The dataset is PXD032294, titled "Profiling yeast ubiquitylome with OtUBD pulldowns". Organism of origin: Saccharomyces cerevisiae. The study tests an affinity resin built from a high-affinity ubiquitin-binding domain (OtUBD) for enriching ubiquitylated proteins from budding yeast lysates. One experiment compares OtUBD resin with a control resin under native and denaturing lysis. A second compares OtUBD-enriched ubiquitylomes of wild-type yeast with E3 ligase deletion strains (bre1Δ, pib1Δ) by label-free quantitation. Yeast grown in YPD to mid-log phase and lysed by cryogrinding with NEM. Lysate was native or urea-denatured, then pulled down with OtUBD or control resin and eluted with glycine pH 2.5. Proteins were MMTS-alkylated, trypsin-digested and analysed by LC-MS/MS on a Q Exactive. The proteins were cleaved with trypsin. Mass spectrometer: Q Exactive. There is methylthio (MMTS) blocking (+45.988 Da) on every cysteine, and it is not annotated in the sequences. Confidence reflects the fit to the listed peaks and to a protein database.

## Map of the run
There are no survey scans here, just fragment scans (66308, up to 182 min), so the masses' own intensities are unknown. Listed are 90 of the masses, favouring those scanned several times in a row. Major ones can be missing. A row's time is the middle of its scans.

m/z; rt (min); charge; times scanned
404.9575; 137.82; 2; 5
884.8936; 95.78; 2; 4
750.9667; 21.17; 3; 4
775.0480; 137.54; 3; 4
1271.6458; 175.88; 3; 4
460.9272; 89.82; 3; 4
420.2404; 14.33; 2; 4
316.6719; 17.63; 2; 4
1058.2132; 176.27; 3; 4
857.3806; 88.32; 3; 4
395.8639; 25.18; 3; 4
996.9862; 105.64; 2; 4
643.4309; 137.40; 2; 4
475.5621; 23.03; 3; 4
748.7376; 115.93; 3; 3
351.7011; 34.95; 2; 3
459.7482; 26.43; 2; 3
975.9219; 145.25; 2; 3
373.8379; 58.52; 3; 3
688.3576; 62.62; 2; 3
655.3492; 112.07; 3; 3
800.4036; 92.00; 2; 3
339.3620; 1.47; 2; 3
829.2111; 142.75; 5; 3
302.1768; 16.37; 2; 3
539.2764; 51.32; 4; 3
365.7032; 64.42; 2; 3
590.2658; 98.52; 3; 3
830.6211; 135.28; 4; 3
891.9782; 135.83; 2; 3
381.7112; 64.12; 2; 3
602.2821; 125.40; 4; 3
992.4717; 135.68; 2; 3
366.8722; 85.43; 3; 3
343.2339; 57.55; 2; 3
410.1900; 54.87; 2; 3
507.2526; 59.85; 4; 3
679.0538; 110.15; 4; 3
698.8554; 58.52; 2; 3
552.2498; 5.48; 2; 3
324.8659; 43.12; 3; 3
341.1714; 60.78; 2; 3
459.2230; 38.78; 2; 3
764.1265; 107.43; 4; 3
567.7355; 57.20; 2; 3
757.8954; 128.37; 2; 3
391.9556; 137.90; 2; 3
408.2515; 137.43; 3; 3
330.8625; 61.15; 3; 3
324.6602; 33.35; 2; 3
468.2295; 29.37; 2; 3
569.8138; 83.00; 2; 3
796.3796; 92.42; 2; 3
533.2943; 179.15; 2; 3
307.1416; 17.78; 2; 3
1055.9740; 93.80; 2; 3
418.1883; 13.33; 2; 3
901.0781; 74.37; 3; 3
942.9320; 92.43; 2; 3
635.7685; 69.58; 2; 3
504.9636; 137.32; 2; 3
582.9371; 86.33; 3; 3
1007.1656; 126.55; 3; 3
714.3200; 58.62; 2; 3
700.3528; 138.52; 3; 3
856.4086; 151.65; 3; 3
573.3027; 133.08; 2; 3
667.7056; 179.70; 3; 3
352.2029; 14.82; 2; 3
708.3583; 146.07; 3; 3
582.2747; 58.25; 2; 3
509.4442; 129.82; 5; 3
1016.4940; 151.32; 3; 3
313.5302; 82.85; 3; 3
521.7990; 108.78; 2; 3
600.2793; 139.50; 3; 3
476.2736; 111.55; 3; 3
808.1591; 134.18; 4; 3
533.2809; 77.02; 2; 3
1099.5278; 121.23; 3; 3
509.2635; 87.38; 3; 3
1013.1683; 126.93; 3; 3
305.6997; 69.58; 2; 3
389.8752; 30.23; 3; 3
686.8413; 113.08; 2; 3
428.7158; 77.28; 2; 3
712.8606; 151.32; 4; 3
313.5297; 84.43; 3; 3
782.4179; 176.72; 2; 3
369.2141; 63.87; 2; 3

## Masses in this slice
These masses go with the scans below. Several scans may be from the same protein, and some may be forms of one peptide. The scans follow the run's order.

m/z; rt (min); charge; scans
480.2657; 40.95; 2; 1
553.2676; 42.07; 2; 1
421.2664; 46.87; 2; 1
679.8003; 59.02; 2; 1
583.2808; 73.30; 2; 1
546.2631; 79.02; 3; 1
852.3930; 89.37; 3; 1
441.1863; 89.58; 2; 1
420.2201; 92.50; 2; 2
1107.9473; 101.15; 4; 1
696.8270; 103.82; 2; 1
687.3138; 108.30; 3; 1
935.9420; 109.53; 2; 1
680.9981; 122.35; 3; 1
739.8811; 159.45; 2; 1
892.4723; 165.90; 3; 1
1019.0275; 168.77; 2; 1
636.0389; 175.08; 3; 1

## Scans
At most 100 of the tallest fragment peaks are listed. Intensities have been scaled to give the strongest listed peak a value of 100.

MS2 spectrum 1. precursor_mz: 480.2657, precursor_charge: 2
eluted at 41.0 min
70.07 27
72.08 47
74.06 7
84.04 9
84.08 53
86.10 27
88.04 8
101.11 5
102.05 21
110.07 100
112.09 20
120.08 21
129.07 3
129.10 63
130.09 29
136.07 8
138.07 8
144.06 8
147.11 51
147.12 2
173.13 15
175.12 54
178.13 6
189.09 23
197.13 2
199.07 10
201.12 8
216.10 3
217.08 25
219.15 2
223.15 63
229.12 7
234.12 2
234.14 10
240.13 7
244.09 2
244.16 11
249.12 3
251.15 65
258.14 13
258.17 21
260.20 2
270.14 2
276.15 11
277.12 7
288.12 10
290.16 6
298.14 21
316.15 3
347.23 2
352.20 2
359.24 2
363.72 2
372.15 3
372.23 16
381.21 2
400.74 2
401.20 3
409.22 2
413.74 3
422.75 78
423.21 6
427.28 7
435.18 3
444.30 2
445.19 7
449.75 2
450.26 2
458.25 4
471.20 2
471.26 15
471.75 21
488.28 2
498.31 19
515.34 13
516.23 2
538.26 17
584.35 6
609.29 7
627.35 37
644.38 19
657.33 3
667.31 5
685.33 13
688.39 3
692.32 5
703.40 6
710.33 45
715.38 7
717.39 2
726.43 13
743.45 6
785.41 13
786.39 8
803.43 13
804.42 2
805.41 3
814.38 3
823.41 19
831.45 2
Fragment ions:
- 175.12: y1
- 444.30: y3
- 515.34: y4
- 258.17: y4^2
- 644.38: y5
- 743.45: y6
- 372.23: y6^2
- 422.75: y7^2
- 217.08: b2
- 316.15: b3
- 445.19: b4
- 516.23: b5
- 785.41: b7
- 427.28: y3-NH3
- 498.31: y4-NH3
- 627.35: y5-NH3
- 726.43: y6-NH3
- 363.72: y6-NH3^2
- 413.74: y7-H2O^2
- 199.07: b2-H2O
- 298.14: b3-H2O
- 88.04: a1
- 189.09: a2
- 471.26: parent-H2O^2
- 471.75: parent-NH3^2
- 401.20: int TVEA
- 72.08: imm(V)
- 74.06: imm(T)
- 84.04: imm(E-H2O)
- 86.10: imm(L/I)
- 102.05: imm(E)
- 112.09: imm(R-NH3)
Best candidate: DTVEALRR
Match confidence: firm
Source protein: Uncharacterized protein YMR160W (YMR160W, Q03823)
Likely co-fragmented peptide: HLTGEFEK [z=2] - y1 147.11, b2 251.15, y2 276.15, b3 352.20, b4 409.22, b5 538.26, y5 609.29, b6 685.33, y6 710.33, y7 823.41

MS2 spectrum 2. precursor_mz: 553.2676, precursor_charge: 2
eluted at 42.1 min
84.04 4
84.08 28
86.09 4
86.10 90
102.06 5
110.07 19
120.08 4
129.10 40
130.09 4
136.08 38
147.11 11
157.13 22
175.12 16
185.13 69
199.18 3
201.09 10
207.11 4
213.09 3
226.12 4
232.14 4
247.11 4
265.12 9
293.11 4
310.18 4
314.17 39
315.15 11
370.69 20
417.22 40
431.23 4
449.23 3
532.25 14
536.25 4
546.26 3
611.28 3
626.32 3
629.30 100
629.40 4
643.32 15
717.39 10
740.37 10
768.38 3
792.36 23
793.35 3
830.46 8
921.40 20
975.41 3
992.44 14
Fragment ions:
- 175.12: y1
- 232.14: y2
- 417.22: y4
- 532.25: y5
- 629.30: y6
- 315.15: y6^2
- 792.36: y7
- 921.40: y8
- 992.44: y9
- 185.13: b2
- 314.17: b3
- 975.41: y9-NH3
- 157.13: a2
- 201.09: int AE
- 213.09: int PN(+0.98)
- 265.12: int EY-CO
- 293.11: int EY
- 84.04: imm(E-H2O)
- 86.10: imm(L/I)
- 102.06: imm(E)
- 136.08: imm(Y)
Best candidate: IAEYPN(+0.98)GQGR
Match confidence: firm
Source protein: Uncharacterized protein YMR160W (YMR160W, Q03823)

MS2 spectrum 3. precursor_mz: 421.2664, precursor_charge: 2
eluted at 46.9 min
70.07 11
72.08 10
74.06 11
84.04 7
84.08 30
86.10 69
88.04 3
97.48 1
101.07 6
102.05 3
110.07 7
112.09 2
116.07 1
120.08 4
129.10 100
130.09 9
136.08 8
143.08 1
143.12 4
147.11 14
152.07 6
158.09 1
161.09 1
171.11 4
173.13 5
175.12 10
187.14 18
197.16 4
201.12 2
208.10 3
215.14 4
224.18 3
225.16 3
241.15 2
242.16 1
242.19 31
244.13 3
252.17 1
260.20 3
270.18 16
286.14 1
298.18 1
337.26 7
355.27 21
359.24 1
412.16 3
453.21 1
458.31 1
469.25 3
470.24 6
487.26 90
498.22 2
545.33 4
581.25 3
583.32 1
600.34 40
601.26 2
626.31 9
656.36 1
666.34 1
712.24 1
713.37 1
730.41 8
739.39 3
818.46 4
Fragment ions:
- 175.12: y1
- 487.26: y4
- 244.13: y4^2
- 600.34: y5
- 242.19: b2
- 355.27: b3
- 158.09: y1-NH3
- 469.25: y4-H2O
- 470.24: y4-NH3
- 583.32: y5-NH3
- 224.18: b2-H2O
- 225.16: b2-NH3
- 337.26: b3-H2O
- 70.07: imm(P)
- 74.06: imm(T)
- 84.08: imm(K-NH3)
- 86.10: imm(L/I)
- 112.09: imm(R-NH3)
Best candidate: LKIPTNR
Match confidence: tentative
Source protein: Uncharacterized protein YMR160W (YMR160W, Q03823), if the peptide is right

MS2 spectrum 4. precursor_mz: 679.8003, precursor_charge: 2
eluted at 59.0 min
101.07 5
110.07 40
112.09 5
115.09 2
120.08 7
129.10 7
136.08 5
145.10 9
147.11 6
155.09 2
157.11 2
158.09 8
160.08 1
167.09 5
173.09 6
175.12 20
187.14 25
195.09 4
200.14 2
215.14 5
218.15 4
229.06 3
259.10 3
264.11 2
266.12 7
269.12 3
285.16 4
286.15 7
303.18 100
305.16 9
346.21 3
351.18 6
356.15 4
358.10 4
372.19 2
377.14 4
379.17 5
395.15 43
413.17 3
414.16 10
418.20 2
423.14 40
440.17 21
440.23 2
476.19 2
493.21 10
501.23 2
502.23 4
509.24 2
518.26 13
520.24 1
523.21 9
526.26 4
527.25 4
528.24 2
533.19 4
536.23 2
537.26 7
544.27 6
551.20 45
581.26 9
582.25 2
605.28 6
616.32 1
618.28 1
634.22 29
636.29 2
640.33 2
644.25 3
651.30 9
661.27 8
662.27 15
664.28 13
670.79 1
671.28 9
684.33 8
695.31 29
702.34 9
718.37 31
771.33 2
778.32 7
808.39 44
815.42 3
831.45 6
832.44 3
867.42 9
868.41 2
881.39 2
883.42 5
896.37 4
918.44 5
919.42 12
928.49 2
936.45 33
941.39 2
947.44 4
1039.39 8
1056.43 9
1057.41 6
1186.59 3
Fragment ions:
- 175.12: y1
- 303.18: y2
- 418.20: y3
- 581.26: y4
- 695.31: y5
- 808.39: y6
- 936.45: y7
- 537.26: y8^2
- 229.06: b2
- 423.14: b4
- 551.20: b5
- 664.28: b6
- 778.32: b7
- 941.39: b8
- 1056.43: b9
- 157.11: y1-H2O
- 158.09: y1-NH3
- 285.16: y2-H2O
- 286.15: y2-NH3
- 918.44: y7-H2O
- 919.42: y7-NH3
- 533.19: b5-H2O
- 1039.39: b9-NH3
- 395.15: a4
- 523.21: a5
- 636.29: a6
- 670.79: parent-H2O^2
- 671.28: parent-NH3^2
- 167.09: int GH-CO
- 195.09: int GH
- 266.12: int HQ
- 101.07: imm(Q)
- 110.07: imm(H)
- 112.09: imm(R-NH3)
- 136.08: imm(Y)
Best candidate: MN(-17.03)GHQLNYDQR
Match confidence: fair
Source protein: Uncharacterized protein YMR160W (YMR160W, Q03823), if the peptide is right

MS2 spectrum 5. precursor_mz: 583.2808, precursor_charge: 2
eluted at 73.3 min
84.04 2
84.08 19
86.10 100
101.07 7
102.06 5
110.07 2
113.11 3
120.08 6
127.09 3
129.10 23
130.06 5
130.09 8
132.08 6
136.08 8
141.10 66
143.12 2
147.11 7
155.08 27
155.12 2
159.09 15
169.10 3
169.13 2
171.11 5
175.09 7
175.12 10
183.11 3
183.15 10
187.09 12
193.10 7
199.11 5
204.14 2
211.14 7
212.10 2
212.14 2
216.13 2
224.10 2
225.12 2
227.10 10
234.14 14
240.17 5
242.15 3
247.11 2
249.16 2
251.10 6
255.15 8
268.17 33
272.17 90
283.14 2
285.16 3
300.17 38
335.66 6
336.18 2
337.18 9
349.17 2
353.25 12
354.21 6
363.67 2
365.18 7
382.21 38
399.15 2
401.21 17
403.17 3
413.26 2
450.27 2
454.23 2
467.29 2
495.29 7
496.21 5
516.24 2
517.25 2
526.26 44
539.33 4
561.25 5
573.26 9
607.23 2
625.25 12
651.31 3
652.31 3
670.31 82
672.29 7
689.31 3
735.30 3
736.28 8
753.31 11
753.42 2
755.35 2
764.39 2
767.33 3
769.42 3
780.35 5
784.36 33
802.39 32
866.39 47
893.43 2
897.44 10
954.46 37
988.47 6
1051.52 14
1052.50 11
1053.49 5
Fragment ions:
- 147.11: y1
- 234.14: y2
- 349.17: y3
- 496.21: y4
- 625.25: y5
- 753.31: y6
- 866.39: y7
- 300.17: b2
- 413.26: b3
- 129.10: y1-H2O
- 130.09: y1-NH3
- 216.13: y2-H2O
- 561.25: y5-CH4SO
- 607.23: y5-H2O
- 689.31: y6-CH4SO
- 735.30: y6-H2O
- 736.28: y6-NH3
- 802.39: y7-CH4SO
- 988.47: y8-CH4SO
- 272.17: a2
- 84.04: imm(E-H2O)
- 84.08: imm(K-NH3)
- 86.10: imm(L/I)
- 101.07: imm(Q)
- 102.06: imm(E)
- 159.09: imm(W)
Best candidate: IWLQEM(+15.99)DSK
Match confidence: firm
Source protein: Uncharacterized protein YMR160W (YMR160W, Q03823)

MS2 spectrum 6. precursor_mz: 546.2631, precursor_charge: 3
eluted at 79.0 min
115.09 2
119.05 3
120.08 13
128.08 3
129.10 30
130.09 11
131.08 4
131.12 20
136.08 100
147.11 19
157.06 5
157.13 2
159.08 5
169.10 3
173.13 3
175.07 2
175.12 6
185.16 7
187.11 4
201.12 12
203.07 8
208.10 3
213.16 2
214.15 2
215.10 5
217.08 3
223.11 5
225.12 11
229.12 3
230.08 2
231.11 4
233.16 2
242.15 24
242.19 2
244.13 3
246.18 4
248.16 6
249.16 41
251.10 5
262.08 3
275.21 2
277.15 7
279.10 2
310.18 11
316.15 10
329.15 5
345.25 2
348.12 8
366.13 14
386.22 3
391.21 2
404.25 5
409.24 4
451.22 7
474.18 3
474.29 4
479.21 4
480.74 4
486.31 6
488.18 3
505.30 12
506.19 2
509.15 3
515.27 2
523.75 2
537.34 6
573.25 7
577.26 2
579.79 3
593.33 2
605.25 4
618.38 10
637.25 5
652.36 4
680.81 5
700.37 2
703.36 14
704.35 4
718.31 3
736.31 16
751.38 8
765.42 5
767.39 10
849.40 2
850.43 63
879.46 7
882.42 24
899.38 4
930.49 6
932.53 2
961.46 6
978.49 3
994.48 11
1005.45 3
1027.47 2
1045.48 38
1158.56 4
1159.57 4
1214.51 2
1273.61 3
Fragment ions:
- 147.11: y1
- 310.18: y2
- 409.24: y3
- 537.34: y4
- 652.36: y5
- 767.39: y6
- 882.42: y7
- 1045.48: y8
- 1158.56: y9
- 579.79: y9^2
- 1273.61: y10
- 680.81: y11^2
- 277.15: b2
- 479.21: b4
- 129.10: y1-H2O
- 130.09: y1-NH3
- 1027.47: y8-H2O
- 249.16: a2
- 451.22: a4
- 316.15: int SDI
- 348.12: int YSD-H2O
- 366.13: int YSD
- 474.18: int DDDK
- 509.15: int YDDD
- 136.08: imm(Y)
- 1159.57: y9 13C
Best candidate: IYSDIYDDDKVYK
Match confidence: firm
Source protein: Uncharacterized protein YMR160W (YMR160W, Q03823)

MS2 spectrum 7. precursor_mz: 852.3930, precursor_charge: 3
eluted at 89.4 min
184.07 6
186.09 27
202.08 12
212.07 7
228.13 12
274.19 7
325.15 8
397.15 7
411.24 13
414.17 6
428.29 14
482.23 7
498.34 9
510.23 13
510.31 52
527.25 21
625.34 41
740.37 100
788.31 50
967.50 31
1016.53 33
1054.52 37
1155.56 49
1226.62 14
Fragment ions:
- 274.19: y2
- 411.24: y3
- 510.31: y4
- 625.34: y5
- 740.37: y6
- 967.50: y8
- 1054.52: y9
- 1155.56: y10
- 1226.62: y11
- 186.09: b2
- 414.17: b4
- 527.25: b5
- 397.15: b4-NH3
- 510.23: b5-NH3
- 184.07: int SN-H2O
- 202.08: int SN
- 228.13: int NL
Best candidate: NANNLNLDTDDEATSNIN(+0.98)DVHVR
Match confidence: firm
Source protein: Uncharacterized protein YMR160W (YMR160W, Q03823)

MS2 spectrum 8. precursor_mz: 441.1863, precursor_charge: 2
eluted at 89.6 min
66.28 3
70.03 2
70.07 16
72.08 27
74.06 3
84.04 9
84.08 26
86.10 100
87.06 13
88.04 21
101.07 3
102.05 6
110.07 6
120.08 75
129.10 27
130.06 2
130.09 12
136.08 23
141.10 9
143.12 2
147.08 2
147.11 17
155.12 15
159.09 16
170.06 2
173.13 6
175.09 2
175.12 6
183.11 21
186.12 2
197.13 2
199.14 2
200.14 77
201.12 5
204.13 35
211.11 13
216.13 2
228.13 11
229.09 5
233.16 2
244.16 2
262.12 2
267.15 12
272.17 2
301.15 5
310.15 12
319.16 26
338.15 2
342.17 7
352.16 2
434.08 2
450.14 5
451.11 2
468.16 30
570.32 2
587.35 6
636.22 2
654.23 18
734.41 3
Fragment ions:
- 147.11: y1
- 204.13: y2
- 319.16: y3
- 468.16: y4
- 654.23: y5
- 228.13: b2
- 129.10: y1-H2O
- 130.09: y1-NH3
- 186.12: y2-H2O
- 301.15: y3-H2O
- 450.14: y4-H2O
- 211.11: b2-NH3
- 87.06: a1
- 200.14: a2
- 451.11: int WCN(+0.98)
- 84.08: imm(K-NH3)
- 86.10: imm(L/I)
- 159.09: imm(W)
Best candidate: NLWCN(+0.98)GK
Match confidence: firm
Source protein: Uncharacterized protein YMR160W (YMR160W, Q03823)

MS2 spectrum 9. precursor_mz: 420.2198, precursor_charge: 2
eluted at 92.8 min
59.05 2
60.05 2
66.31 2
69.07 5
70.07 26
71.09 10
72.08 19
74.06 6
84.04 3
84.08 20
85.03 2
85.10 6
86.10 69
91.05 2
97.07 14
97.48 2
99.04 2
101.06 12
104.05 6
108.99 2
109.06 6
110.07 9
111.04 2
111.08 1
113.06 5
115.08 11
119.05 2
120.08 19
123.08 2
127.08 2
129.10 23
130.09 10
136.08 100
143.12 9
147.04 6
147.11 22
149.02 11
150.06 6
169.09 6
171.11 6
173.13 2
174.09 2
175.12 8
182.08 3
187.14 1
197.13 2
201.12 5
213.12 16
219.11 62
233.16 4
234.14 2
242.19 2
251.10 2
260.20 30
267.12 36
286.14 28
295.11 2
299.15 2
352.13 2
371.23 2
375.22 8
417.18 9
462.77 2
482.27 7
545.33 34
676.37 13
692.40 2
Fragment ions:
- 147.11: y1
- 260.20: y2
- 375.22: y3
- 545.33: y5
- 676.37: y6
- 295.11: b2
- 352.13: b3
- 129.10: y1-H2O
- 130.09: y1-NH3
- 242.19: y2-H2O
- 267.12: a2
- 143.12: int GI-CO
- 171.11: int GI
- 286.14: int GID
- 417.18: int MGID
- 84.08: imm(K-NH3)
- 86.10: imm(L/I)
- 104.05: imm(M)
- 136.08: imm(Y)
Best candidate: YMGIDLK
Match confidence: firm
Source protein: Uncharacterized protein YMR160W (YMR160W, Q03823)

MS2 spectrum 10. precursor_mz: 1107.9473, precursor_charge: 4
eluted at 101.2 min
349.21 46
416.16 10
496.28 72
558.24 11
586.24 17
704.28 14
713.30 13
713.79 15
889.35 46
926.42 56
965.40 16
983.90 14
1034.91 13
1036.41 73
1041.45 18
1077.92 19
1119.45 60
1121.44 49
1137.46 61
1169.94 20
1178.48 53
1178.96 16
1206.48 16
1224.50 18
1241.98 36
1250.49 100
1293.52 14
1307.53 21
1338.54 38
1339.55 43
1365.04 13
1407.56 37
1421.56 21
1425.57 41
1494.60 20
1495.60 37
Fragment ions:
- 349.21: y3
- 496.28: y4
- 926.42: y8
- 1041.45: y9
- 1293.52: y11
- 1407.56: y12
- 704.28: y12^2
- 1494.60: y13
- 983.90: y17^2
- 1077.92: y19^2
- 1121.44: y20^2
- 1178.48: y21^2
- 1250.49: y23^2
- 586.24: b4
- 889.35: b7
- 1036.41: b8
- 1137.46: b9
- 1224.50: b10
- 1338.54: b11
- 1425.57: b12
- 713.30: b12^2
- 965.40: b16^2
- 1169.94: y21-NH3^2
- 1241.98: y23-NH3^2
- 1119.45: b9-H2O
- 1206.48: b10-H2O
- 558.24: a4
- 1339.55: b11 13C
Best candidate: FWDHSTDFTSNSYNNLGSNSSTNENDSNDHDSNNDFTTK
Match confidence: firm
Source protein: Uncharacterized protein YMR160W (YMR160W, Q03823)

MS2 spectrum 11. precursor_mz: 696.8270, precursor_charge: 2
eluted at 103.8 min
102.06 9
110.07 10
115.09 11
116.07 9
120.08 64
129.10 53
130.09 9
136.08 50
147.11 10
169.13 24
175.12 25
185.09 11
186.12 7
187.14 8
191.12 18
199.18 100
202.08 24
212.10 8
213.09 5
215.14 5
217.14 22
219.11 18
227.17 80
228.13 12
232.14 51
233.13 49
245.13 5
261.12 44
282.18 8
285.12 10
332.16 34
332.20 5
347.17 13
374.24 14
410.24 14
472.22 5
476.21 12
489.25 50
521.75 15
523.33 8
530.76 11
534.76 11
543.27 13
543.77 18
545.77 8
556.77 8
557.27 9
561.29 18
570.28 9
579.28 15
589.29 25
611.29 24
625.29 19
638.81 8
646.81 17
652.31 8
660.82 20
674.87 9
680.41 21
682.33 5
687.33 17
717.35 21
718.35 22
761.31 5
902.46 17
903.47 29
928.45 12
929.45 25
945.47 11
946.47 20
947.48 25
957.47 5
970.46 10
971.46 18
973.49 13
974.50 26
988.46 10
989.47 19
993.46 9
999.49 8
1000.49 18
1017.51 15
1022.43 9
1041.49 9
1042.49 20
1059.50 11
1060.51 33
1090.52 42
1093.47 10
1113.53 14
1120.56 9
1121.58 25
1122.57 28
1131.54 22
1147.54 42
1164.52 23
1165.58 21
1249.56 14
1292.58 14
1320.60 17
Fragment ions:
- 147.11: y1
- 489.25: y4
- 993.46: y8
- 1090.52: y9
- 545.77: y9^2
- 202.08: b2
- 129.10: y1-H2O
- 130.09: y1-NH3
- 261.12: y2-NH3
- 472.22: y4-NH3
- 285.12: b3-H2O
- 102.06: imm(E)
- 120.08: imm(F)
Best candidate: NSTPDEFLPNMK
Match confidence: good
Source protein: Activator of stress genes 1 (ASG1, P40467)

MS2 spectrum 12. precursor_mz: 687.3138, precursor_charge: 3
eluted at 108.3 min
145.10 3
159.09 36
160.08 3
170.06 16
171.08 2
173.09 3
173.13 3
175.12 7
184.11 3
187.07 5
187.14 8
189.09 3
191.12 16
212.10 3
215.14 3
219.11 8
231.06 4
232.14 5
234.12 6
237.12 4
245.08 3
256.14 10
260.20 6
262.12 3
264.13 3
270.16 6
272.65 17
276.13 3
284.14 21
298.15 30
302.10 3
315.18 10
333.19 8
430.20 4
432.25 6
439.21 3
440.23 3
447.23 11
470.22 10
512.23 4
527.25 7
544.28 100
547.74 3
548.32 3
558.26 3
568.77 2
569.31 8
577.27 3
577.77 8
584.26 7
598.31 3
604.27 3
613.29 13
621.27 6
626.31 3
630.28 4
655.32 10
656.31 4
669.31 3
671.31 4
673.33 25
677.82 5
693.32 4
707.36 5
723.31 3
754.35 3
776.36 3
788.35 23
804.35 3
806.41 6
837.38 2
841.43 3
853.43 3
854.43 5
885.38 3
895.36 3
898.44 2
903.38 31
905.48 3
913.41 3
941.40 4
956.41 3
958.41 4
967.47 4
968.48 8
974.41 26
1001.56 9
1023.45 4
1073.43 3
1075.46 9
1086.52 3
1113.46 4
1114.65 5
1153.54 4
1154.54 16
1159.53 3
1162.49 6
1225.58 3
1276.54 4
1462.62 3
Fragment ions:
- 175.12: y1
- 232.14: y2
- 333.19: y3
- 447.23: y4
- 544.28: y5
- 272.65: y5^2
- 673.33: y6
- 788.35: y7
- 903.38: y8
- 974.41: y9
- 1075.46: y10
- 1162.49: y11
- 1276.54: y12
- 1462.62: y13
- 315.18: b2
- 598.31: b4
- 898.44: b6
- 1086.52: b8
- 430.20: y4-NH3
- 527.25: y5-NH3
- 264.13: y5-NH3^2
- 655.32: y6-H2O
- 885.38: y8-H2O
- 956.41: y9-H2O
- 298.15: b2-NH3
- 145.10: int TA-CO
- 171.08: int ST-H2O
- 173.09: int TA
- 184.11: int PN-CO
- 187.07: int AD
- 189.09: int ST
- 212.10: int PN
- 231.06: int DD
- 245.08: int DE
- 256.14: int PW-CO
- 284.14: int PW
- 302.10: int ADD
- 470.22: int PWW
- 584.26: int PWWN
- 159.09: imm(W)
Best candidate: WKPWWNSTADDEPNTGR
Match confidence: firm
Source protein: Uncharacterized protein YMR160W (YMR160W, Q03823)

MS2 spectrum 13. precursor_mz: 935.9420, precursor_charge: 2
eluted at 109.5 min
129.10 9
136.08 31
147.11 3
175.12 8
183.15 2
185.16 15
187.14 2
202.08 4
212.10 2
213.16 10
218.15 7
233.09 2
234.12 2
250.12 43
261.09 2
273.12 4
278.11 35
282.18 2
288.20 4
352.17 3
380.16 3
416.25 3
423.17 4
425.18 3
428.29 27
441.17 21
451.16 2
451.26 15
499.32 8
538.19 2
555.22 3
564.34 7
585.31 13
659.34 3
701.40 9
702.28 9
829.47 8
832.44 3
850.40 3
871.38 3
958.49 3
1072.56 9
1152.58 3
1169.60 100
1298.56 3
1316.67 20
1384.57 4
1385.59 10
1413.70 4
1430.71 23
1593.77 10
Fragment ions:
- 175.12: y1
- 288.20: y2
- 451.26: y3
- 564.34: y4
- 701.40: y5
- 829.47: y6
- 1072.56: y8
- 1169.60: y9
- 585.31: y9^2
- 1316.67: y10
- 1430.71: y11
- 1593.77: y12
- 278.11: b2
- 441.17: b3
- 555.22: b4
- 1152.58: y9-NH3
- 1413.70: y11-NH3
- 261.09: b2-NH3
- 423.17: b3-H2O
- 538.19: b4-NH3
- 250.12: a2
- 425.18: int YNF
- 136.08: imm(Y)
Best candidate: NYYNFPNEQHLYLR
Match confidence: good
Source protein: Uncharacterized protein YMR160W (YMR160W, Q03823)

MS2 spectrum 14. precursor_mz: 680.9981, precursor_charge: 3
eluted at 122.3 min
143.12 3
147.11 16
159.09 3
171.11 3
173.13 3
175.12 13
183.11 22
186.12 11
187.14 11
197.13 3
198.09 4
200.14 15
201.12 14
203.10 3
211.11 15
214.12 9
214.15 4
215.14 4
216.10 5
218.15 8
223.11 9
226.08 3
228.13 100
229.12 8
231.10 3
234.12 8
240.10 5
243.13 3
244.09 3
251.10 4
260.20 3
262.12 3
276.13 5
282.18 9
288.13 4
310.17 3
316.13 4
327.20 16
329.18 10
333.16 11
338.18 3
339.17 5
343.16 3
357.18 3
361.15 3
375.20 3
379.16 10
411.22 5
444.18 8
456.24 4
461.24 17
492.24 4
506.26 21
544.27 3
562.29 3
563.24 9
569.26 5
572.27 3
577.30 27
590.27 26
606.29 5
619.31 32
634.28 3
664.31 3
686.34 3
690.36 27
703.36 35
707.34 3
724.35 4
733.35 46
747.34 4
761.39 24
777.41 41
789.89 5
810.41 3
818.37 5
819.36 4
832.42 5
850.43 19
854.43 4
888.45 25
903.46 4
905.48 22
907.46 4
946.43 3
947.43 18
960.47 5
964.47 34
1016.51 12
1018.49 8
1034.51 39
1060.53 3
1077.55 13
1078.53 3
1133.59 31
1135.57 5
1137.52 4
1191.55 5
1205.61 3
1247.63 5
Fragment ions:
- 147.11: y1
- 218.15: y2
- 461.24: y4
- 590.27: y5
- 703.36: y6
- 850.43: y7
- 964.47: y8
- 1077.55: y9
- 1205.61: y10
- 251.10: b2
- 379.16: b3
- 492.24: b4
- 606.29: b5
- 707.34: b6
- 1191.55: b10
- 200.14: y2-H2O
- 201.12: y2-NH3
- 329.18: y3-H2O
- 572.27: y5-H2O
- 832.42: y7-H2O
- 947.43: y8-NH3
- 1060.53: y9-NH3
- 361.15: b3-H2O
- 818.37: b7-H2O
- 819.36: b7-NH3
- 946.43: b8-H2O
- 223.11: a2
- 339.17: int LEN-H2O
- 357.18: int LEN
- 375.20: int INF
Best candidate: YSQLNTEQINFLENEAK
Match confidence: firm
Source protein: Uncharacterized protein YMR160W (YMR160W, Q03823)

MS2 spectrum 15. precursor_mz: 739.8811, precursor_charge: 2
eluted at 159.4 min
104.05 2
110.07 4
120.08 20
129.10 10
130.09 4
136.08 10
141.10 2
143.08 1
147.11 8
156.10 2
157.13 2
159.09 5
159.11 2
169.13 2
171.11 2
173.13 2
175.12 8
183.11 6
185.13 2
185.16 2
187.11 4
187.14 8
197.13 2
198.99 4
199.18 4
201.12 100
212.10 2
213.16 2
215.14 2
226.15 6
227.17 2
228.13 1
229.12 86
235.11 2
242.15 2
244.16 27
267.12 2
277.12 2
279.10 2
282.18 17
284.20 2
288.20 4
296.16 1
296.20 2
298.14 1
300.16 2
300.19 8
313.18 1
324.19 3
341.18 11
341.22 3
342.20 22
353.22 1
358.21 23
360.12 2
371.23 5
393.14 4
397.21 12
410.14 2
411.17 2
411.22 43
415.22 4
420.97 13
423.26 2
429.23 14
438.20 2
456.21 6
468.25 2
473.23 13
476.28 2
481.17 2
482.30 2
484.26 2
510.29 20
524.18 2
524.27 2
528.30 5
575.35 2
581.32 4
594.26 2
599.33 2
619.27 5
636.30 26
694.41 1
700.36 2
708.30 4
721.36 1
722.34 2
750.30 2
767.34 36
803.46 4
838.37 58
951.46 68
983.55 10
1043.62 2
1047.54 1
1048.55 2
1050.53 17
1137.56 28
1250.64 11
Fragment ions:
- 147.11: y1
- 244.16: y2
- 358.21: y3
- 473.23: y4
- 636.30: y5
- 767.34: y6
- 838.37: y7
- 951.46: y8
- 1050.53: y9
- 1137.56: y10
- 1250.64: y11
- 229.12: b2
- 342.20: b3
- 429.23: b4
- 528.30: b5
- 129.10: y1-H2O
- 130.09: y1-NH3
- 226.15: y2-H2O
- 341.18: y3-NH3
- 456.21: y4-NH3
- 619.27: y5-NH3
- 750.30: y6-NH3
- 324.19: b3-H2O
- 411.22: b4-H2O
- 510.29: b5-H2O
- 694.41: b7-H2O
- 201.12: a2
- 157.13: int LA-CO
- 159.11: int SV-CO
- 185.13: int LA
- 185.16: int VL-CO
- 187.11: int SV
- 199.18: int IL-CO
- 212.10: int NP
- 213.16: int VL
- 227.17: int IL
- 279.10: int YD
- 282.18: int LSV-H2O
- 284.20: int VLA
- 300.19: int LSV
- 371.23: int SVLA
- 393.14: int YDN
- 410.14: int MYD
- 481.17: int AMYD
- 524.18: int MYDN
- 104.05: imm(M)
- 136.08: imm(Y)
Best candidate: DILSVLAMYDNPK
Match confidence: firm
Source protein: Uncharacterized protein YMR160W (YMR160W, Q03823)

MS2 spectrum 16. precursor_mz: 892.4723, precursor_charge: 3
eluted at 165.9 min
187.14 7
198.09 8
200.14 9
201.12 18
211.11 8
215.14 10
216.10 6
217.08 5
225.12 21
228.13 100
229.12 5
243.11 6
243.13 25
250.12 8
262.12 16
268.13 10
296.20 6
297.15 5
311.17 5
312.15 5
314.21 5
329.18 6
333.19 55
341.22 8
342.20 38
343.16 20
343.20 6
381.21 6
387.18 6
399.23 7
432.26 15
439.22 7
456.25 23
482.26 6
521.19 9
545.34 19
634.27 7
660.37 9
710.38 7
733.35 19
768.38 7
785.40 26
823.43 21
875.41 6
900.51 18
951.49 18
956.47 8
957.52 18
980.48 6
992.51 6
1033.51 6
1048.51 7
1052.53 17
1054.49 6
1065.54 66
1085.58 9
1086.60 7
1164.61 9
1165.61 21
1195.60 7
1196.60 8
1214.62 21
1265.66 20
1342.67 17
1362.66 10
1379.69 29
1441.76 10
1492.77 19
Fragment ions:
- 333.19: y2
- 432.26: y3
- 545.34: y4
- 660.37: y5
- 823.43: y6
- 951.49: y7
- 1065.54: y8
- 1164.61: y9
- 1265.66: y10
- 1379.69: y11
- 1492.77: y12
- 228.13: b2
- 341.22: b3
- 456.25: b4
- 785.40: b7
- 1048.51: y8-NH3
- 1362.66: y11-NH3
- 211.11: b2-NH3
- 439.22: b4-NH3
- 768.38: b7-NH3
- 1052.53: b10-H2O
- 1165.61: b11-H2O
- 200.14: a2
- 198.09: int NT-H2O
- 201.12: int SI
- 216.10: int NT
- 217.08: int DT
- 229.12: int ID
- 243.11: int NQ
- 296.20: int SIL-H2O
- 314.21: int SIL
- 342.20: int IDL
- 343.16: int NID
- 399.23: int PTSI
Best candidate: LNIDLDTPTSILNTVNQYDLVWK
Match confidence: firm
Source protein: Uncharacterized protein YMR160W (YMR160W, Q03823)

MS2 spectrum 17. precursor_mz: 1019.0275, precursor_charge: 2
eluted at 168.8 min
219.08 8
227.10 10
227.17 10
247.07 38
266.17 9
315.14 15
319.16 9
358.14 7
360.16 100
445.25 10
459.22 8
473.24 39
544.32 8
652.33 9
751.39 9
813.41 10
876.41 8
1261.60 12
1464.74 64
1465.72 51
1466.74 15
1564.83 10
Fragment ions: none
Best candidate: no confident match

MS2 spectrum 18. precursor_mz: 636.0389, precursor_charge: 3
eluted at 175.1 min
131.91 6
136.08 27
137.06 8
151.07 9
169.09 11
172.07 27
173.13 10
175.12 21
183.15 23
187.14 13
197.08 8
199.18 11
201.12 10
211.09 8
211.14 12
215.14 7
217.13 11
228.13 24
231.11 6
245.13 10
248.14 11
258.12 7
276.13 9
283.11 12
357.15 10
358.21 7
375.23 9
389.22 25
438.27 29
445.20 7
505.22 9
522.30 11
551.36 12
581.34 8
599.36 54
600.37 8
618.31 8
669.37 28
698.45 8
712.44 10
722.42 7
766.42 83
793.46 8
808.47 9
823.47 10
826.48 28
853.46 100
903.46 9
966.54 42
Fragment ions:
- 175.12: y1
- 375.23: y3
- 522.30: y4
- 669.37: y5
- 766.42: y6
- 853.46: y7
- 966.54: y8
- 276.13: b2
- 389.22: b3
- 599.36: b5
- 712.44: b6
- 826.48: b7
- 245.13: y2-NH3
- 358.21: y3-NH3
- 258.12: b2-H2O
- 581.34: b5-H2O
- 808.47: b7-H2O
- 248.14: a2
- 173.13: int LS-CO
- 183.15: int IP-CO
- 201.12: int LS
- 211.14: int IP
- 228.13: int IN
- 438.27: int PIIN
- 551.36: int PIINL
Best candidate: QFIPIINLLSPFFISR selected as M+1
Match confidence: firm
Source protein: Uncharacterized protein YMR160W (YMR160W, Q03823)

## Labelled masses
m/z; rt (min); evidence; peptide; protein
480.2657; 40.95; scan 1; DTVEALRR; YMR160W
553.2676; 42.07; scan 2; IAEYPN(+0.98)GQGR; YMR160W
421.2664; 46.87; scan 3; LKIPTNR (uncertain); YMR160W, if the peptide is right
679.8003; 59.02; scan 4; MN(-17.03)GHQLNYDQR (uncertain); YMR160W, if the peptide is right
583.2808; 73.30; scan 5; IWLQEM(+15.99)DSK; YMR160W
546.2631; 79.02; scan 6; IYSDIYDDDKVYK; YMR160W
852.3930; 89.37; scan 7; NANNLNLDTDDEATSNIN(+0.98)DVHVR; YMR160W
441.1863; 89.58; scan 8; NLWCN(+0.98)GK; YMR160W
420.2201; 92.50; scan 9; YMGIDLK; YMR160W
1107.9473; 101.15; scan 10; FWDHSTDFTSNSYNNLGSNSSTNENDSNDHDSNNDFTTK; YMR160W
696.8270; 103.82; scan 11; NSTPDEFLPNMK; ASG1
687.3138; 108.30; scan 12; WKPWWNSTADDEPNTGR; YMR160W
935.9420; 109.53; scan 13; NYYNFPNEQHLYLR; YMR160W
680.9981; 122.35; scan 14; YSQLNTEQINFLENEAK; YMR160W
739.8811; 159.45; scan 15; DILSVLAMYDNPK; YMR160W
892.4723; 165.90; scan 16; LNIDLDTPTSILNTVNQYDLVWK; YMR160W
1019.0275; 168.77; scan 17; unknown; -
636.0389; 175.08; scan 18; QFIPIINLLSPFFISR selected as M+1; YMR160W

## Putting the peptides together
- Scans 1, 2, 5, 6, 7, 8, 9, 10, 12, 13, 14, 15, 16 and 18: 14 peptides of Uncharacterized protein YMR160W (YMR160W, Q03823). These scans cover residues 40-66, 111-127, 222-235, 376-414, 497-533, 567-582, 603-611, 664-676, 696-718, 765-772 and 795-807 of its 816 residues. Scans 3 and 4 may belong here too.